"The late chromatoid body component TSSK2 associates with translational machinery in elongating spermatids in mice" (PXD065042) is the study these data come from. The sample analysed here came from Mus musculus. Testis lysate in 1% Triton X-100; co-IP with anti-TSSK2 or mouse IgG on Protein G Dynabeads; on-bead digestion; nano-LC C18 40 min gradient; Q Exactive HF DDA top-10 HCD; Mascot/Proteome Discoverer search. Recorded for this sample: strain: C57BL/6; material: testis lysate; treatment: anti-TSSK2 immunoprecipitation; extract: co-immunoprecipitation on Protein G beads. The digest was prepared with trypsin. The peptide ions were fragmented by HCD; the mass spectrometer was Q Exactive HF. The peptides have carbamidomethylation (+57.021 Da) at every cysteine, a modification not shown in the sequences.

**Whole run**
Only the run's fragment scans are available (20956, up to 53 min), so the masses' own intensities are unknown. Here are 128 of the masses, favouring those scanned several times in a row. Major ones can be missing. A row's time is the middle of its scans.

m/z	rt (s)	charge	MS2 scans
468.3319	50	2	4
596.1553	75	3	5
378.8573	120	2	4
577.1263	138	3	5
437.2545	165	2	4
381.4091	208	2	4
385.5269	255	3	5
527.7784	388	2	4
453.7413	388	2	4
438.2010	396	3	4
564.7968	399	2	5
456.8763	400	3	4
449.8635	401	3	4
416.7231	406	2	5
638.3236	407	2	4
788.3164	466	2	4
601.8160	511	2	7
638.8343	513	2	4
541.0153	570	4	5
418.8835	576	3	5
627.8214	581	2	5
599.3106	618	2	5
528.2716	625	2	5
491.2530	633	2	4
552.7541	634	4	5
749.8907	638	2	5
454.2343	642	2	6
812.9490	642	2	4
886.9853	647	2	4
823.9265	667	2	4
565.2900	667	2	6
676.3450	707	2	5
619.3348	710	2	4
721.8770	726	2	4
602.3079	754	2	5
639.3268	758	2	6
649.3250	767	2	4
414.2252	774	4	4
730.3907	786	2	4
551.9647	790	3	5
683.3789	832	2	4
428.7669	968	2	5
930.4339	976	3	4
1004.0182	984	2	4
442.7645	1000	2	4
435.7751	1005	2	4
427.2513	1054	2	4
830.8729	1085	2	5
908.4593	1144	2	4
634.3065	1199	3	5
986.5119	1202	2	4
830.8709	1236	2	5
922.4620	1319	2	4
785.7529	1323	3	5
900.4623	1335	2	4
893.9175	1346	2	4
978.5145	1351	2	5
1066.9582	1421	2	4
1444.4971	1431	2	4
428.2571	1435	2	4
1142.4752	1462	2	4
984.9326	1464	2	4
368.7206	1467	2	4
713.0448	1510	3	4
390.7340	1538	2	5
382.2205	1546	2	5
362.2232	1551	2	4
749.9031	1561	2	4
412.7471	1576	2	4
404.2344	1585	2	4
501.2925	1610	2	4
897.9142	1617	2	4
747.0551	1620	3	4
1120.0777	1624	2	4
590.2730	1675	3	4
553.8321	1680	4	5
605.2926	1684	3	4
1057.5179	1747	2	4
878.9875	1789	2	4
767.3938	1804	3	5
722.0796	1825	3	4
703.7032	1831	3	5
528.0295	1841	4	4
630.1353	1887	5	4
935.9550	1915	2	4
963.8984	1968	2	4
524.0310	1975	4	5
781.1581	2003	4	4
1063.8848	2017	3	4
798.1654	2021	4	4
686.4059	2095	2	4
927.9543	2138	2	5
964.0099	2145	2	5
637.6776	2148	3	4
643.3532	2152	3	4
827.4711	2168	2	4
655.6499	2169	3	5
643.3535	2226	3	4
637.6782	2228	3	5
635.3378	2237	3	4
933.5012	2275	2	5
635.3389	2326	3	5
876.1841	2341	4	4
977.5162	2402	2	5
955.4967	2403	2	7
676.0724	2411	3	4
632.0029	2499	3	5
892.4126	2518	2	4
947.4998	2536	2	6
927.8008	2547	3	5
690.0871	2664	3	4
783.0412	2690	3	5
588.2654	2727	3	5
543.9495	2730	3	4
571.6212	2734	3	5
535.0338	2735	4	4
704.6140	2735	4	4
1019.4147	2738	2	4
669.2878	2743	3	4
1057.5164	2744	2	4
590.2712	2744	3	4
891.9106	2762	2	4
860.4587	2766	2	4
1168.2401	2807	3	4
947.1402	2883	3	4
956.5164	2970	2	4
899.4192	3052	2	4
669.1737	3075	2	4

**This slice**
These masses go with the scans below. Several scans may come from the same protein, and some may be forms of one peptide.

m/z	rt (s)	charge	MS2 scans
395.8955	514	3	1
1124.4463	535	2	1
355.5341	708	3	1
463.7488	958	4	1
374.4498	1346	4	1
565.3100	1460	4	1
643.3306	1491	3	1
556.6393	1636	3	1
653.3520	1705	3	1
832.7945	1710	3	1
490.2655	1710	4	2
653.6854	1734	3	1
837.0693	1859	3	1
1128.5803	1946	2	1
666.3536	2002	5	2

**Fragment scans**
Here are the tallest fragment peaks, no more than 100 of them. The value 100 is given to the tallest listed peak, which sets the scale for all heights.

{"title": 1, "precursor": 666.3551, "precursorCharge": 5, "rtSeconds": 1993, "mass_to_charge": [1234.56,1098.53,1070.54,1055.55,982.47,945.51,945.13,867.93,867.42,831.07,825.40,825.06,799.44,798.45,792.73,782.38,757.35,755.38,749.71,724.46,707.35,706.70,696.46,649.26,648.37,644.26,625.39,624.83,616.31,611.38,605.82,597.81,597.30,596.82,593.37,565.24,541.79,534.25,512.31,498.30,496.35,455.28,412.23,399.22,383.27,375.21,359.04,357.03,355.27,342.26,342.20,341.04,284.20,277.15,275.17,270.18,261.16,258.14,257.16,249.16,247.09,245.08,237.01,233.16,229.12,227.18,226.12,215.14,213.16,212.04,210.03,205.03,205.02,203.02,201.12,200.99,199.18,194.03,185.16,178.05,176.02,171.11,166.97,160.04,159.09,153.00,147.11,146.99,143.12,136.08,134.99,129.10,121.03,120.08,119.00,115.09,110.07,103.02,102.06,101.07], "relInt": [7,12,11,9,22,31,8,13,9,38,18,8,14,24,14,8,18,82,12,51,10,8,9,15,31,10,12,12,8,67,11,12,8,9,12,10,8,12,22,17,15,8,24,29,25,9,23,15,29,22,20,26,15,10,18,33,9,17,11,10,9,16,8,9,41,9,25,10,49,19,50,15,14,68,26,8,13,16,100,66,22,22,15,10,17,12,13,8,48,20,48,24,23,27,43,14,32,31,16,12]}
Candidate: LVGILDILDEENRLPQPSDQHFTSVVHQK
Reliability: secure
Fragment annotation:
- Q immonium, 101.07
- E immonium, 102.06
- H immonium, 110.07
- F immonium, 120.08
- y1-18, 129.10
- y1, 147.11
- a2, 185.16
- b2, 213.16
- y2-18, 257.16
- y2-17, 258.14
- b3, 270.18
- y2, 275.17
- internal GIL, 284.20
- internal ILD, 342.20
- a4, 355.27
- b4, 383.27
- internal GILD, 399.22
- y3, 412.23
- internal ILDI, 455.28
- b5, 496.35
- y9(2+), 541.79
- internal PSDQH, 565.24
- b6-18, 593.37
- y10-18(2+), 596.82
- y10-17(2+), 597.30
- y10(2+), 605.82
- b6, 611.38
- a7, 696.46
- y18(3+), 706.70
- b7, 724.46
- y19(3+), 749.71
- y13(2+), 755.38
- y20(3+), 792.73
- y7, 798.45
- y21(3+), 831.07
- y15(2+), 867.93
- y8, 945.51

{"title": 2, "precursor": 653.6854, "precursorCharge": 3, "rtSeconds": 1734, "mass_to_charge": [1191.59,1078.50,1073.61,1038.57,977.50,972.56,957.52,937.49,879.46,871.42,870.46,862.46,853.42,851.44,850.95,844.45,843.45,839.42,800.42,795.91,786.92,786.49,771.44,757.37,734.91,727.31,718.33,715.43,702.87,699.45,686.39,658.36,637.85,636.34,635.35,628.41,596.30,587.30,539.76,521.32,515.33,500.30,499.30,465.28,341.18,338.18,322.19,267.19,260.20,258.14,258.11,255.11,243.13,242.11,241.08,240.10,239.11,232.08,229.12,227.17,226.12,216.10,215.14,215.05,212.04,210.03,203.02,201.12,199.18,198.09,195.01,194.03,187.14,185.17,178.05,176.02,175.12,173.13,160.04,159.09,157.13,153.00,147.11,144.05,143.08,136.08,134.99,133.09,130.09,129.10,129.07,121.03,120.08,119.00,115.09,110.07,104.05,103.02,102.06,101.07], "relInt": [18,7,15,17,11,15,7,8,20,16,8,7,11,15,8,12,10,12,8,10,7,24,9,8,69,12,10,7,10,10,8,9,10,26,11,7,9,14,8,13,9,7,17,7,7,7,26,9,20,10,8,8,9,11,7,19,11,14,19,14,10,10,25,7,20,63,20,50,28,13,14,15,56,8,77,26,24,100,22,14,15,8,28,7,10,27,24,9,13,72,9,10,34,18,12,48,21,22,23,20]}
Candidate: SLGTMPPHVFAIADKAFR picked at isotope +1
Reliability: secure
Fragment annotation:
- M immonium, 104.05
- H immonium, 110.07
- F immonium, 120.08
- a2, 173.13
- y1, 175.12
- b2, 201.12
- b3, 258.14
- y2, 322.19
- b4-18, 341.18
- y4, 521.32
- y5, 636.34
- y11(2+), 637.85
- y12(2+), 686.39
- y13(2+), 734.91
- y14(2+), 800.42
- y15(2+), 850.95
- y16-18(2+), 870.46
- y16(2+), 879.46
- y9, 1038.57

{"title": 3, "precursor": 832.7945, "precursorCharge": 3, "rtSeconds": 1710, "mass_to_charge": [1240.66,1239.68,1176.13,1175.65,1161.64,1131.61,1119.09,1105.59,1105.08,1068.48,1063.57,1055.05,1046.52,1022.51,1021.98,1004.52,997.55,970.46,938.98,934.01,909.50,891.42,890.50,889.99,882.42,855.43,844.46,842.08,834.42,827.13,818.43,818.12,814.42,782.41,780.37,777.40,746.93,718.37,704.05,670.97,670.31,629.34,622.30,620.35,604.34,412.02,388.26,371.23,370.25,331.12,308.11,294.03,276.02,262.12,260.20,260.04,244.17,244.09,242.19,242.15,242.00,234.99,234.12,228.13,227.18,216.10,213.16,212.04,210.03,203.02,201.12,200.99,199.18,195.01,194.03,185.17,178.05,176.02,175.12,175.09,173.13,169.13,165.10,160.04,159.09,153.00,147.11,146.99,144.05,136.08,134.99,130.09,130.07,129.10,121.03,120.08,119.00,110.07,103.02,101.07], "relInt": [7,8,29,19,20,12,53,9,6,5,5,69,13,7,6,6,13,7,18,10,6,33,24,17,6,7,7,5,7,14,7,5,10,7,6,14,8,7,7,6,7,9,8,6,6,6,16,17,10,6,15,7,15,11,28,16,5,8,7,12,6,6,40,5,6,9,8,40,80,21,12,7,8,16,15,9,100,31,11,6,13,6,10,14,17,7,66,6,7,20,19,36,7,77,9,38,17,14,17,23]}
Candidate: FCQLLWRPRPPTLLSQDQIK
Reliability: probable
Fragment annotation:
- Q immonium, 101.07
- F immonium, 120.08
- y1-18, 129.10
- y1-17, 130.09
- y1, 147.11
- W immonium, 159.09
- y2-18, 242.19
- y2, 260.20
- b2, 308.11
- internal SQD, 331.12
- y3-18, 370.25
- y3-17, 371.23
- y3, 388.26
- y11(2+), 620.35
- b9(2+), 629.34
- y6, 718.37
- y13(2+), 746.93
- y7-17, 814.42
- precursor-17(3+), 827.13
- b14(2+), 889.99
- b14(2+)+i, 890.50
- y15-17(2+), 909.50
- b16(2+), 997.55
- b7, 1004.52
- b17(2+), 1055.05
- b18(2+), 1119.09
- y11, 1239.68

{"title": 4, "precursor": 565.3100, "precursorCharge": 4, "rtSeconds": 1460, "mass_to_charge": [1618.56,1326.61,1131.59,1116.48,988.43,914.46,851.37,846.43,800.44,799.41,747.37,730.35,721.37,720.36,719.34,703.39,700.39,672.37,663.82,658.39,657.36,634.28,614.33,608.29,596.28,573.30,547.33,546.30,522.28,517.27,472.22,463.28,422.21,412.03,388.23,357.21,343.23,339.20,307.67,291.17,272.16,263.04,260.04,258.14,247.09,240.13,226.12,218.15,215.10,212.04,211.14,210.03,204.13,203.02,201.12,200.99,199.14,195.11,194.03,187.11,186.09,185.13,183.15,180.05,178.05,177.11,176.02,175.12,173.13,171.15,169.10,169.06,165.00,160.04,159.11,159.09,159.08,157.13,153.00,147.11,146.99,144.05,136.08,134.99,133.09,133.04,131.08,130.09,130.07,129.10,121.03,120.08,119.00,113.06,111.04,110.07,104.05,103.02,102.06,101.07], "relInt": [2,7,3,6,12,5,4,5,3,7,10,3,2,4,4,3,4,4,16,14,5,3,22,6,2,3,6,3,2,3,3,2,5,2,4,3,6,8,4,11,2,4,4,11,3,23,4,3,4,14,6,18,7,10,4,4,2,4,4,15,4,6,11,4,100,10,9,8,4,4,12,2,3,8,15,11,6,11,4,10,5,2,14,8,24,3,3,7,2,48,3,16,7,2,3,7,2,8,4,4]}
Candidate: LDKFNEVVSALKDGKPEVNR
Reliability: probable
Fragment annotation:
- E immonium, 102.06
- F immonium, 120.08
- y1, 175.12
- a2, 201.12
- y5(2+), 307.67
- b3-18, 339.20
- b3, 357.21
- y3, 388.23
- y4, 517.27
- y5, 614.33
- y12(2+), 657.36
- b6-17, 730.35
- b6, 747.37
- b7, 846.43
- y8, 914.46

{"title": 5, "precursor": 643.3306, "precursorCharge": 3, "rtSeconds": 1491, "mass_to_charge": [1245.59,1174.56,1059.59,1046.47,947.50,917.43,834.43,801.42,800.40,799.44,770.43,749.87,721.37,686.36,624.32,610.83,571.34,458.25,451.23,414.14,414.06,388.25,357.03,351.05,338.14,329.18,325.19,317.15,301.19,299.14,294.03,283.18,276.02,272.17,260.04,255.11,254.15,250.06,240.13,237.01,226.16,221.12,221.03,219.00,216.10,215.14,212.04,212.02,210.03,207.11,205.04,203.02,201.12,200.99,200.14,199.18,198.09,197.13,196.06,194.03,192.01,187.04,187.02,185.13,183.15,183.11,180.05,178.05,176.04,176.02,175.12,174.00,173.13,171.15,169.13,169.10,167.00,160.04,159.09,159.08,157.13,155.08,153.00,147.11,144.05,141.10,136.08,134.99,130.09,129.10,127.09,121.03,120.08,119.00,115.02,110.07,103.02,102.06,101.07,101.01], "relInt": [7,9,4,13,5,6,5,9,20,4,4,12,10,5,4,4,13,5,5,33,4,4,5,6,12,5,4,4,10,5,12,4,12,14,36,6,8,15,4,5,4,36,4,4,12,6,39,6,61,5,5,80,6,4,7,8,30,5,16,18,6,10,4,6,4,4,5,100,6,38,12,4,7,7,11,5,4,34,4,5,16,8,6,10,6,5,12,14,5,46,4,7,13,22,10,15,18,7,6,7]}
Candidate: GSAITGPVAKECADLWPR
Reliability: secure
Fragment annotation:
- E immonium, 102.06
- W immonium, 159.09
- y1, 175.12
- b3-18, 198.09
- b3, 216.10
- y3-17(2+), 221.12
- y2, 272.17
- a4, 301.19
- b4, 329.18
- y3, 458.25
- y4, 571.34
- y17(3+), 624.32
- y5, 686.36
- y12(2+), 721.37
- y13(2+), 749.87
- y14(2+), 800.40
- y7, 917.43
- y8, 1046.47
- y9, 1174.56
- y10, 1245.59

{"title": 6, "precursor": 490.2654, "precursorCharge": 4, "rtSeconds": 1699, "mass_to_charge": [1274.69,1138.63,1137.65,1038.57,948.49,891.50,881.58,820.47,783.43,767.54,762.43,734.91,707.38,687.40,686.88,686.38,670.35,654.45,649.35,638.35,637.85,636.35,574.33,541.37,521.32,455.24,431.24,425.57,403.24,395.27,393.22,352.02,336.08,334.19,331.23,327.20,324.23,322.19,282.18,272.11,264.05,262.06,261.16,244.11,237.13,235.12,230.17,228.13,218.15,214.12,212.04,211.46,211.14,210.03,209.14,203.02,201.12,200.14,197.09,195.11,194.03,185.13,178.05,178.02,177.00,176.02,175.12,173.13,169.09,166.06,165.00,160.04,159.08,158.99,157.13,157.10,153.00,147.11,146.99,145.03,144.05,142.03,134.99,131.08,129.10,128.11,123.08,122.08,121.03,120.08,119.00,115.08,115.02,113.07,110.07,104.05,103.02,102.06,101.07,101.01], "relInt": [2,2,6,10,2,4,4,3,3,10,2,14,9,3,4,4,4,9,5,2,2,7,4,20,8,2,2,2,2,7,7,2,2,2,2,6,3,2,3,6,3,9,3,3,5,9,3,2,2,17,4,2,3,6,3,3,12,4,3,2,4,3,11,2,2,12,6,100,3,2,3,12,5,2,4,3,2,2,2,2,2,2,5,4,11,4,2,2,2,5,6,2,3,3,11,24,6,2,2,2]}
Candidate: SLGTMPPHVFAIADKAFR
Reliability: secure
Fragment annotation:
- M immonium, 104.05
- H immonium, 110.07
- F immonium, 120.08
- internal GT-28, 131.08
- internal AI-28, 157.13
- internal GT, 159.08
- a2, 173.13
- y1, 175.12
- internal AI, 185.13
- internal PP, 195.11
- internal KA, 200.14
- b2, 201.12
- internal HV-28, 209.14
- internal PH, 235.12
- internal HV, 237.13
- y4(2+), 261.16
- y2, 322.19
- internal PHV, 334.19
- y3, 393.22
- y11(3+), 425.57
- internal HVFA, 455.24
- y4, 521.32
- y5, 636.35
- y11(2+), 637.85
- y11(2+)+i, 638.35
- internal PPHVFA, 649.35
- y12(2+), 686.38
- y12(2+)+i, 686.88
- y6, 707.38
- y13(2+), 734.91
- y7, 820.47
- y8, 891.50
- y9, 1038.57
- y10, 1137.65

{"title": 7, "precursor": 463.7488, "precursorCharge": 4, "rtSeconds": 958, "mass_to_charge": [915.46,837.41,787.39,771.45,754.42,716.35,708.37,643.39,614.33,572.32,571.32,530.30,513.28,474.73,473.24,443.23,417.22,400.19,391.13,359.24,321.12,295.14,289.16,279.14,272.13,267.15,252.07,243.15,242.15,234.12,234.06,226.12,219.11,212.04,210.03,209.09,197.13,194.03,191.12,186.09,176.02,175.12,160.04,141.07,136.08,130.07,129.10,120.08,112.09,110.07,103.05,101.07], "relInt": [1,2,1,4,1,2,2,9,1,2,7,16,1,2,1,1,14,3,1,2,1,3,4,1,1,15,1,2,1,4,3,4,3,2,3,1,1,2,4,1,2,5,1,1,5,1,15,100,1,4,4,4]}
Candidate: FFANKETDKQILQNR
Reliability: secure
Fragment annotation:
- Q immonium, 101.07
- R-17 immonium, 112.09
- F immonium, 120.08
- y1, 175.12
- internal AN, 186.09
- internal FA-28, 191.12
- internal FA, 219.11
- internal QI, 242.15
- internal NK, 243.15
- a2, 267.15
- y2-17, 272.13
- y2, 289.16
- b2, 295.14
- y3-17, 400.19
- y3, 417.22
- internal ANKE, 443.23
- internal NKET, 473.24
- y4-17, 513.28
- y4, 530.30
- y5, 643.39
- y6-17, 754.42
- y6, 771.45

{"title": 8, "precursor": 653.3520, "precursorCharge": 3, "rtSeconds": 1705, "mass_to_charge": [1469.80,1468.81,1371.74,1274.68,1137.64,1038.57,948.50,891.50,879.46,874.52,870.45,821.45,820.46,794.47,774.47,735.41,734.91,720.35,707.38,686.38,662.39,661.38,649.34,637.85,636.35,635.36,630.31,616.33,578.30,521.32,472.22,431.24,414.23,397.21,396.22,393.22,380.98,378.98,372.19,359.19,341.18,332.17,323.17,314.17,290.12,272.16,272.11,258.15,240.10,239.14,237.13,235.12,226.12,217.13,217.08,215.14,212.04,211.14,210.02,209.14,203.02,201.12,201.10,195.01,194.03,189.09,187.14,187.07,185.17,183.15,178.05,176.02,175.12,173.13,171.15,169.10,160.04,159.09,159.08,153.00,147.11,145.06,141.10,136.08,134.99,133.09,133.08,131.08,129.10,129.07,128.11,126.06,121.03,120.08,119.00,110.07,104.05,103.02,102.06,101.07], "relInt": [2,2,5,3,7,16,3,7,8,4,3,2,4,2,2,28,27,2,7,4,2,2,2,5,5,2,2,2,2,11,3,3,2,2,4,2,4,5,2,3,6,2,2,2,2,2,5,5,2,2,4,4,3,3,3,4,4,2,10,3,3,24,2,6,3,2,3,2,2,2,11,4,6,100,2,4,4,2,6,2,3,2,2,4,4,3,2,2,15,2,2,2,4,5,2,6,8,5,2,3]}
Same neutral mass as scan 6, at another charge and at about the same time. Shared peaks include scan 6's y6, y7, y8, y9, y10, y11(2+), y12(2+) and y13(2+).
Candidate: SLGTMPPHVFAIADKAFR
Reliability: secure
Fragment annotation:
- M immonium, 104.05
- H immonium, 110.07
- F immonium, 120.08
- internal GT-28, 131.08
- internal GT, 159.08
- a2, 173.13
- y1, 175.12
- internal AD, 187.07
- b2, 201.12
- internal HV-28, 209.14
- internal PH, 235.12
- internal HV, 237.13
- b3, 258.15
- internal GTM-18, 272.11
- internal LGT, 272.16
- internal GTM, 290.12
- internal PPH, 332.17
- b4-18, 341.18
- b4, 359.19
- y3, 393.22
- internal PPHV, 431.24
- b5-18, 472.22
- y4, 521.32
- internal PPHVF, 578.30
- y5, 636.35
- y11(2+), 637.85
- internal PPHVFA, 649.34
- y12(2+), 686.38
- y6, 707.38
- y13(2+), 734.91
- y13(2+)+i, 735.41
- y7, 820.46
- y16-18(2+), 870.45
- y16(2+), 879.46
- y8, 891.50
- y9, 1038.57
- y10, 1137.64
- y12, 1371.74
- y13, 1468.81
- y13+i, 1469.80

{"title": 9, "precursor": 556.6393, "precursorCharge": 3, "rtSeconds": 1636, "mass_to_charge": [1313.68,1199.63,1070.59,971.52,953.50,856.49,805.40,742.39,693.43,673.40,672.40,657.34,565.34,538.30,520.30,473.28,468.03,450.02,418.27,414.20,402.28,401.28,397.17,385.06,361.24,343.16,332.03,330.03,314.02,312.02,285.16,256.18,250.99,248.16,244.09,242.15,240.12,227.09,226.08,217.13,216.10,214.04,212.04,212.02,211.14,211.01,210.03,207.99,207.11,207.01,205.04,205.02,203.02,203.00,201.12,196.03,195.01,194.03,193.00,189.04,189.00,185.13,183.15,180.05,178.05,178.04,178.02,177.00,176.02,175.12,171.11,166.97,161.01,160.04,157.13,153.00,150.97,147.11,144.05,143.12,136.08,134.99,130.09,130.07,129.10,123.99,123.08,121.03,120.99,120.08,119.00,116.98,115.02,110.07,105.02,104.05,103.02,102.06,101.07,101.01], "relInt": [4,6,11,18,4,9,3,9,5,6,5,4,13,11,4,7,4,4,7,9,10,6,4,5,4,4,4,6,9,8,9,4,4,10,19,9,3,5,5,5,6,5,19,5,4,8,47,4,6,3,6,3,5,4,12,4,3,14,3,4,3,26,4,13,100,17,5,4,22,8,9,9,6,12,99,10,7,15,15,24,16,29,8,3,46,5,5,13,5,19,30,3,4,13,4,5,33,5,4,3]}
Candidate: ALGLNEVDYKFGLTK
Reliability: secure
Fragment annotation:
- E immonium, 102.06
- F immonium, 120.08
- y1-18, 129.10
- y1-17, 130.09
- Y immonium, 136.08
- y1, 147.11
- a2, 157.13
- b2, 185.13
- y4-17(2+), 201.12
- b3, 242.15
- y2, 248.16
- internal GLN, 285.16
- internal NEV, 343.16
- y3, 361.24
- internal GLNE, 414.20
- y4, 418.27
- y5, 565.34
- y11(2+), 657.34
- y6, 693.43
- y13(2+), 742.39
- y7, 856.49
- y8-18, 953.50
- y8, 971.52
- y9, 1070.59
- y10, 1199.63
- y11, 1313.68

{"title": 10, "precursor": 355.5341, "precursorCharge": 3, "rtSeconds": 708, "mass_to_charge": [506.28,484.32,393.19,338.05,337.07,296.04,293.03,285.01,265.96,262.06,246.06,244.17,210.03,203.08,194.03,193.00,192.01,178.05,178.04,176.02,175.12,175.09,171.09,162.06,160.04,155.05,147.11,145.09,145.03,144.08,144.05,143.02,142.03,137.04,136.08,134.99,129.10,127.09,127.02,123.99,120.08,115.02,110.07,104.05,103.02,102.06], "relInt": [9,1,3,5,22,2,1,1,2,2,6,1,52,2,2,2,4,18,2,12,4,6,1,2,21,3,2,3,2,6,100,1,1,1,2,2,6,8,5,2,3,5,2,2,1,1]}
Candidate: LNESHVLPR
Reliability: uncertain
Fragment annotation:
- E immonium, 102.06
- H immonium, 110.07
- y1, 175.12
- y4, 484.32

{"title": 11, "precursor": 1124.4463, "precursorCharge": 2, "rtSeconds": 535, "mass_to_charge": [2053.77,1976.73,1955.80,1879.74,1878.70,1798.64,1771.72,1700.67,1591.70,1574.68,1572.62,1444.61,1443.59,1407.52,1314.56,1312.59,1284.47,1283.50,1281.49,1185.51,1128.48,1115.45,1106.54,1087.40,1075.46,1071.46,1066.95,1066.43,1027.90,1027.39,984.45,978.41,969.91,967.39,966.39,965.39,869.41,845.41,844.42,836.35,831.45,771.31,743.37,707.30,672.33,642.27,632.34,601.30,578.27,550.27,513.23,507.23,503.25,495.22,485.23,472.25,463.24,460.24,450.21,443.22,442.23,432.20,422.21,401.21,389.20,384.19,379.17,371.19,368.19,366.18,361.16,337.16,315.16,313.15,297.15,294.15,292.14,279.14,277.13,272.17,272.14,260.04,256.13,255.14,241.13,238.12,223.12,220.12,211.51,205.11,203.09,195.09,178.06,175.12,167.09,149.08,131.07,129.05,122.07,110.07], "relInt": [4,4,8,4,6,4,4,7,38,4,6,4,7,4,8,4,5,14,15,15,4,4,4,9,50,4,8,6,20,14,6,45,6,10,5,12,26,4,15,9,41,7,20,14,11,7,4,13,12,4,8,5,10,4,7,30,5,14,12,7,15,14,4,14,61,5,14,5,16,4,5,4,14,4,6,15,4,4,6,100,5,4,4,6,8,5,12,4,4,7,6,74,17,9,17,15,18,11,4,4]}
Candidate: GHPSAGAEEEGGSDGS[+79.9663]AAEAEPR
Reliability: secure
Fragment annotation:
- H immonium, 110.07
- a2, 167.09
- y1, 175.12
- b2, 195.09
- internal PSA-18, 238.12
- y2-17, 255.14
- internal PSA, 256.13
- y2, 272.17
- b3, 292.14
- internal PSAG, 313.15
- b4-18, 361.16
- b4, 379.17
- y3-17, 384.19
- y3, 401.21
- a5, 422.21
- b5-18, 432.20
- b5, 450.21
- y4, 472.25
- b6, 507.23
- internal PSAGAE, 513.23
- a7, 550.27
- b7, 578.27
- y5, 601.30
- y6, 672.33
- b8, 707.30
- y7, 743.37
- b9, 836.35
- y9-98, 869.41
- b10, 965.39
- y9, 967.39
- y21-98(2+), 978.41
- y21(2+), 1027.39
- y21(2+)+i, 1027.90
- y11-98, 1071.46
- precursor-98(2+), 1075.46
- y22-17(2+), 1087.40
- precursor-18(2+), 1115.45
- y12-98, 1128.48
- y13-98, 1185.51
- b14, 1281.49
- y13, 1283.50
- y14-98, 1314.56
- y15-98, 1443.59
- y16-98, 1572.62
- y19-98, 1771.72
- y21-98, 1955.80
- b21, 1976.73
- y21, 2053.77

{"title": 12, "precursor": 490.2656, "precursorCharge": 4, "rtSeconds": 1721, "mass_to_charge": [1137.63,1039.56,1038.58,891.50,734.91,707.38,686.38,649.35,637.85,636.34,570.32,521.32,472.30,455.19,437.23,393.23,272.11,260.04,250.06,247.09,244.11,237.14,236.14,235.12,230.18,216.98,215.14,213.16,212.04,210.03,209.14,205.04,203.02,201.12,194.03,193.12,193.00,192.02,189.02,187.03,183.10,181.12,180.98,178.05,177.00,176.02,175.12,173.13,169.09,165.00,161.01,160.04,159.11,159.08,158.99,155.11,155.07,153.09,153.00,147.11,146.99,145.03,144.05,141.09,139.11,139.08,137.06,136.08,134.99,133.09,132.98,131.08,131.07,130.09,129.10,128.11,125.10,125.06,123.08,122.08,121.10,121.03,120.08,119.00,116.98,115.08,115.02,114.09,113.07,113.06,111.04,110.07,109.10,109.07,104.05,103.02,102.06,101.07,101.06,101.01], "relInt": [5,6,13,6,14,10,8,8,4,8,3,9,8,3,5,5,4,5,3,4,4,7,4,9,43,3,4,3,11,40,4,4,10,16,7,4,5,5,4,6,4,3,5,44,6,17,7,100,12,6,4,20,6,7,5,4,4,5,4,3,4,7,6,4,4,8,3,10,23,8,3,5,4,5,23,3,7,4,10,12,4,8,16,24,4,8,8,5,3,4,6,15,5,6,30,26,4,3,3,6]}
The same precursor as scan 6 and at about the same time. The peaks in common include that scan's y5, y6, y8, y9, y10, y11(2+), y12(2+) and y13(2+).
Candidate: SLGTMPPHVFAIADKAFR
Reliability: secure
Fragment annotation:
- M immonium, 104.05
- H immonium, 110.07
- F immonium, 120.08
- a2, 173.13
- y1, 175.12
- b2, 201.12
- y3, 393.23
- y4, 521.32
- y5, 636.34
- y11(2+), 637.85
- internal PPHVFA, 649.35
- y12(2+), 686.38
- y6, 707.38
- y13(2+), 734.91
- y8, 891.50
- y9, 1038.58
- y10, 1137.63

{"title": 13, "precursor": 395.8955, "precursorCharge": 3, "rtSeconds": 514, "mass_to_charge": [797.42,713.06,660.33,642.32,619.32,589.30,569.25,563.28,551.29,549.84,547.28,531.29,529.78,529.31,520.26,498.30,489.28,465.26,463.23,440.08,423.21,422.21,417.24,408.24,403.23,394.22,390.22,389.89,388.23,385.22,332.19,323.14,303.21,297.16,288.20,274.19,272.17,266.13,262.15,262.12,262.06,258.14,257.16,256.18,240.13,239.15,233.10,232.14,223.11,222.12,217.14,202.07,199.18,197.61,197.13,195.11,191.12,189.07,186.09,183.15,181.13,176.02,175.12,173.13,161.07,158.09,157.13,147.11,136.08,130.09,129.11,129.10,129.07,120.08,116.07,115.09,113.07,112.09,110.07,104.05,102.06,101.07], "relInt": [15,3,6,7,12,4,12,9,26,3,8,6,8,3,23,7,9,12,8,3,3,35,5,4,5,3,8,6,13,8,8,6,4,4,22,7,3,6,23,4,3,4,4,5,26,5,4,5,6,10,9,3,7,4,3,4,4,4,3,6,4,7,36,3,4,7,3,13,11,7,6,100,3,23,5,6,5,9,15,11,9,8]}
Candidate: QKNERLELR
Reliability: secure
Fragment annotation:
- a1, 101.07
- E immonium, 102.06
- R-17 immonium, 112.09
- b2-18(2+), 120.08
- R immonium, 129.11
- y1-17, 158.09
- y1, 175.12
- b2-18, 239.15
- b2-17, 240.13
- b2, 257.16
- y2, 288.20
- b6(2+), 385.22
- precursor-18(3+), 389.89
- precursor-17(3+), 390.22
- y6(2+), 408.24
- y3, 417.24
- y7(2+), 465.26
- y8(2+), 529.31

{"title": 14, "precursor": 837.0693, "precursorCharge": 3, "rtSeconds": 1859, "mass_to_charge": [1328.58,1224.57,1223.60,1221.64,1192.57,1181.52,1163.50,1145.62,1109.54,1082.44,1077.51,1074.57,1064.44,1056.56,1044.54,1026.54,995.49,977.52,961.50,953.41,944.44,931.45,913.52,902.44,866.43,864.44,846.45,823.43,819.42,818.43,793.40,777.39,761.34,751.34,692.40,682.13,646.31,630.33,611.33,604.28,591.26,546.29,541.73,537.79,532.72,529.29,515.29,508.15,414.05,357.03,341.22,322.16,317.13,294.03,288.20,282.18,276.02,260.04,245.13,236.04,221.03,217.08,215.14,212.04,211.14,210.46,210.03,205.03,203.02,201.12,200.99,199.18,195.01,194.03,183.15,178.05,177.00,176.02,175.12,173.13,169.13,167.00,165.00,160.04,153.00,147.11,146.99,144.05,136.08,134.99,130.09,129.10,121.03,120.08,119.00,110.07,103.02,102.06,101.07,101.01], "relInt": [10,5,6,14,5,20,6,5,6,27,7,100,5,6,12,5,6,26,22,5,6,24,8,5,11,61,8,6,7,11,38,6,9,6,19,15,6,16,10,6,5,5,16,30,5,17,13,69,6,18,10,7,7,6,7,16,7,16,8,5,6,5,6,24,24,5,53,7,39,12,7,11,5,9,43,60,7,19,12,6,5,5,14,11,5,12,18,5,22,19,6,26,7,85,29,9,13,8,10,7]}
Candidate: N[+0.9840]KSAPSLEYCAELLGLDQDDLR picked at isotope +1
Reliability: uncertain
Fragment annotation:
- Q immonium, 101.07
- E immonium, 102.06
- Y immonium, 136.08
- y1, 175.12
- y2, 288.20
- y5, 646.31
- y6, 761.34
- y8, 931.45
- y9, 1044.54

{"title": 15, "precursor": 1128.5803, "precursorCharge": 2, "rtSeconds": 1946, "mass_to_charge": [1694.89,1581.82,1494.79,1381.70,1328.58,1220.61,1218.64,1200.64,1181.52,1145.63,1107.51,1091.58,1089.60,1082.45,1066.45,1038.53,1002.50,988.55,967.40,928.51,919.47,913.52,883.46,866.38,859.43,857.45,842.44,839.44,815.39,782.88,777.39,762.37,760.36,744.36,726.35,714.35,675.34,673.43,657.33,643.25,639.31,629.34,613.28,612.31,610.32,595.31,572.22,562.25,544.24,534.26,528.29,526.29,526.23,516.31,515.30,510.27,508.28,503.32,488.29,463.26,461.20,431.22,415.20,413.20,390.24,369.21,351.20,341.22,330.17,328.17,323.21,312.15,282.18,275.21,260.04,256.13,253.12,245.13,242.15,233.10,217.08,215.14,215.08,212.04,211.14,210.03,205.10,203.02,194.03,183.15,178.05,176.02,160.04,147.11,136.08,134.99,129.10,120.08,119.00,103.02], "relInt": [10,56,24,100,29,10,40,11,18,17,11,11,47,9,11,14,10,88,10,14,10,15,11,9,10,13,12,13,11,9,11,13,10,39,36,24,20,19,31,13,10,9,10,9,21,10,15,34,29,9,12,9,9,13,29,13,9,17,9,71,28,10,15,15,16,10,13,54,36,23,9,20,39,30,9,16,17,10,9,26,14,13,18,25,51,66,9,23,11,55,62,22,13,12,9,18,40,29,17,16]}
Candidate: MTLDTLSIYETPSMGLLDKK
Reliability: secure
Fragment annotation:
- y1-18, 129.10
- Y immonium, 136.08
- y1, 147.11
- a2, 205.10
- b2-18, 215.08
- b2, 233.10
- y2, 275.21
- internal TLD-18, 312.15
- b3-18, 328.17
- internal TLD, 330.17
- y3, 390.24
- internal TLDT, 431.22
- b4, 461.20
- y4, 503.32
- a5, 534.26
- b5, 562.25
- b6-18, 657.33
- y6, 673.43
- b6, 675.34
- b7-18, 744.36
- b7, 762.37
- y15-17(2+), 839.44
- b8-18, 857.45
- y9, 988.55
- y10, 1089.60
- y11-18, 1200.64
- y11, 1218.64
- y12, 1381.70
- y13, 1494.79
- y14, 1581.82
- y15, 1694.89

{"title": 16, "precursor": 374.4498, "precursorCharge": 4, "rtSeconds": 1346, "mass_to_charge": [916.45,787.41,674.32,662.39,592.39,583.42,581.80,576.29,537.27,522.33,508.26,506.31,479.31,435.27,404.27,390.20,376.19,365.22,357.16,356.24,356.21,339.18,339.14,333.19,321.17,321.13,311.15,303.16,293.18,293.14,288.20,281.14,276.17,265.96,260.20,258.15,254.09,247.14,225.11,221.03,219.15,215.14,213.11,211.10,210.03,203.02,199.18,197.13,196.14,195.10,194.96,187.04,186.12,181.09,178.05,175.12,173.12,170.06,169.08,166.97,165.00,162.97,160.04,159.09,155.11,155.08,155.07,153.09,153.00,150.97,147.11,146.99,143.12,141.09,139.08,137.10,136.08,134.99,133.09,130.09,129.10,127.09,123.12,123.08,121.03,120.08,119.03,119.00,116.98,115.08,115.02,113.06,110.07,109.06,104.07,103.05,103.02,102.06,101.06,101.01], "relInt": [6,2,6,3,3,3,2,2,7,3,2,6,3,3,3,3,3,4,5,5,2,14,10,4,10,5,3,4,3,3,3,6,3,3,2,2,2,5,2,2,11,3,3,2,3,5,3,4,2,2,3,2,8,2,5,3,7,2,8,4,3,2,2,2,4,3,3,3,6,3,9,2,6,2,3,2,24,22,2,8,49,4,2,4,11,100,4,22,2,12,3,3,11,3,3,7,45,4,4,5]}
Candidate: FGKFVEIHFNEK
Reliability: secure
Fragment annotation:
- E immonium, 102.06
- H immonium, 110.07
- F immonium, 120.08
- y1-18, 129.10
- y1-17, 130.09
- y1, 147.11
- y2-18, 258.15
- b3, 333.19
- y8(3+), 339.18
- internal FVE, 376.19
- y3, 390.20
- y8(2+), 508.26
- y4, 537.27
- y9(2+), 581.80
- y5, 674.32
- y6, 787.41
- y7, 916.45

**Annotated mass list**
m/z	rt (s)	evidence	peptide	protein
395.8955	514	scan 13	QKNERLELR	Eif3b
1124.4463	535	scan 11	GHPSAGAEEEGGSDGS[+79.9663]AAEAEPR	Eif3b
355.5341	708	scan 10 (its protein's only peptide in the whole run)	LNESHVLPR (uncertain)	Septin12, if the peptide is right (rests on one peptide)
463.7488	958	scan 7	FFANKETDKQILQNR	Myo6
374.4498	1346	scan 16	FGKFVEIHFNEK	Myo6
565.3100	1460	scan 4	LDKFNEVVSALKDGKPEVNR	Myo6
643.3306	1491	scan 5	GSAITGPVAKECADLWPR	Rpl23
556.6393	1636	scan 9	ALGLNEVDYKFGLTK	Myo6
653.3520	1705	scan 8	SLGTMPPHVFAIADKAFR	Myo6
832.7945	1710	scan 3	FCQLLWRPRPPTLLSQDQIK	Eif3b
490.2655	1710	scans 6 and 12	SLGTMPPHVFAIADKAFR	Myo6
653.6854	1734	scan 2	SLGTMPPHVFAIADKAFR picked at isotope +1	Myo6
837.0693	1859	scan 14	N[+0.9840]KSAPSLEYCAELLGLDQDDLR picked at isotope +1 (only a guess)	Myo6, if the peptide is right
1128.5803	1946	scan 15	MTLDTLSIYETPSMGLLDKK	Eif3b
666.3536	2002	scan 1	LVGILDILDEENRLPQPSDQHFTSVVHQK	Myo6

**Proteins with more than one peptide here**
- Scans 1, 2, 4, 6, 7, 8, 9, 12 and 16: 6 peptides of Unconventional myosin-VI (Myo6, Q64331). These scans cover residues 119-136, 206-217, 281-295, 522-550, 741-755 and 850-869 of its 1262 residues. Scan 14 may belong here too.
- Scans 3, 11, 13 and 15: 4 peptides of Eukaryotic translation initiation factor 3 subunit B (Eif3b, Q8JZQ9). These scans cover residues 108-130, 430-449, 688-707 and 760-768 of its 803 residues.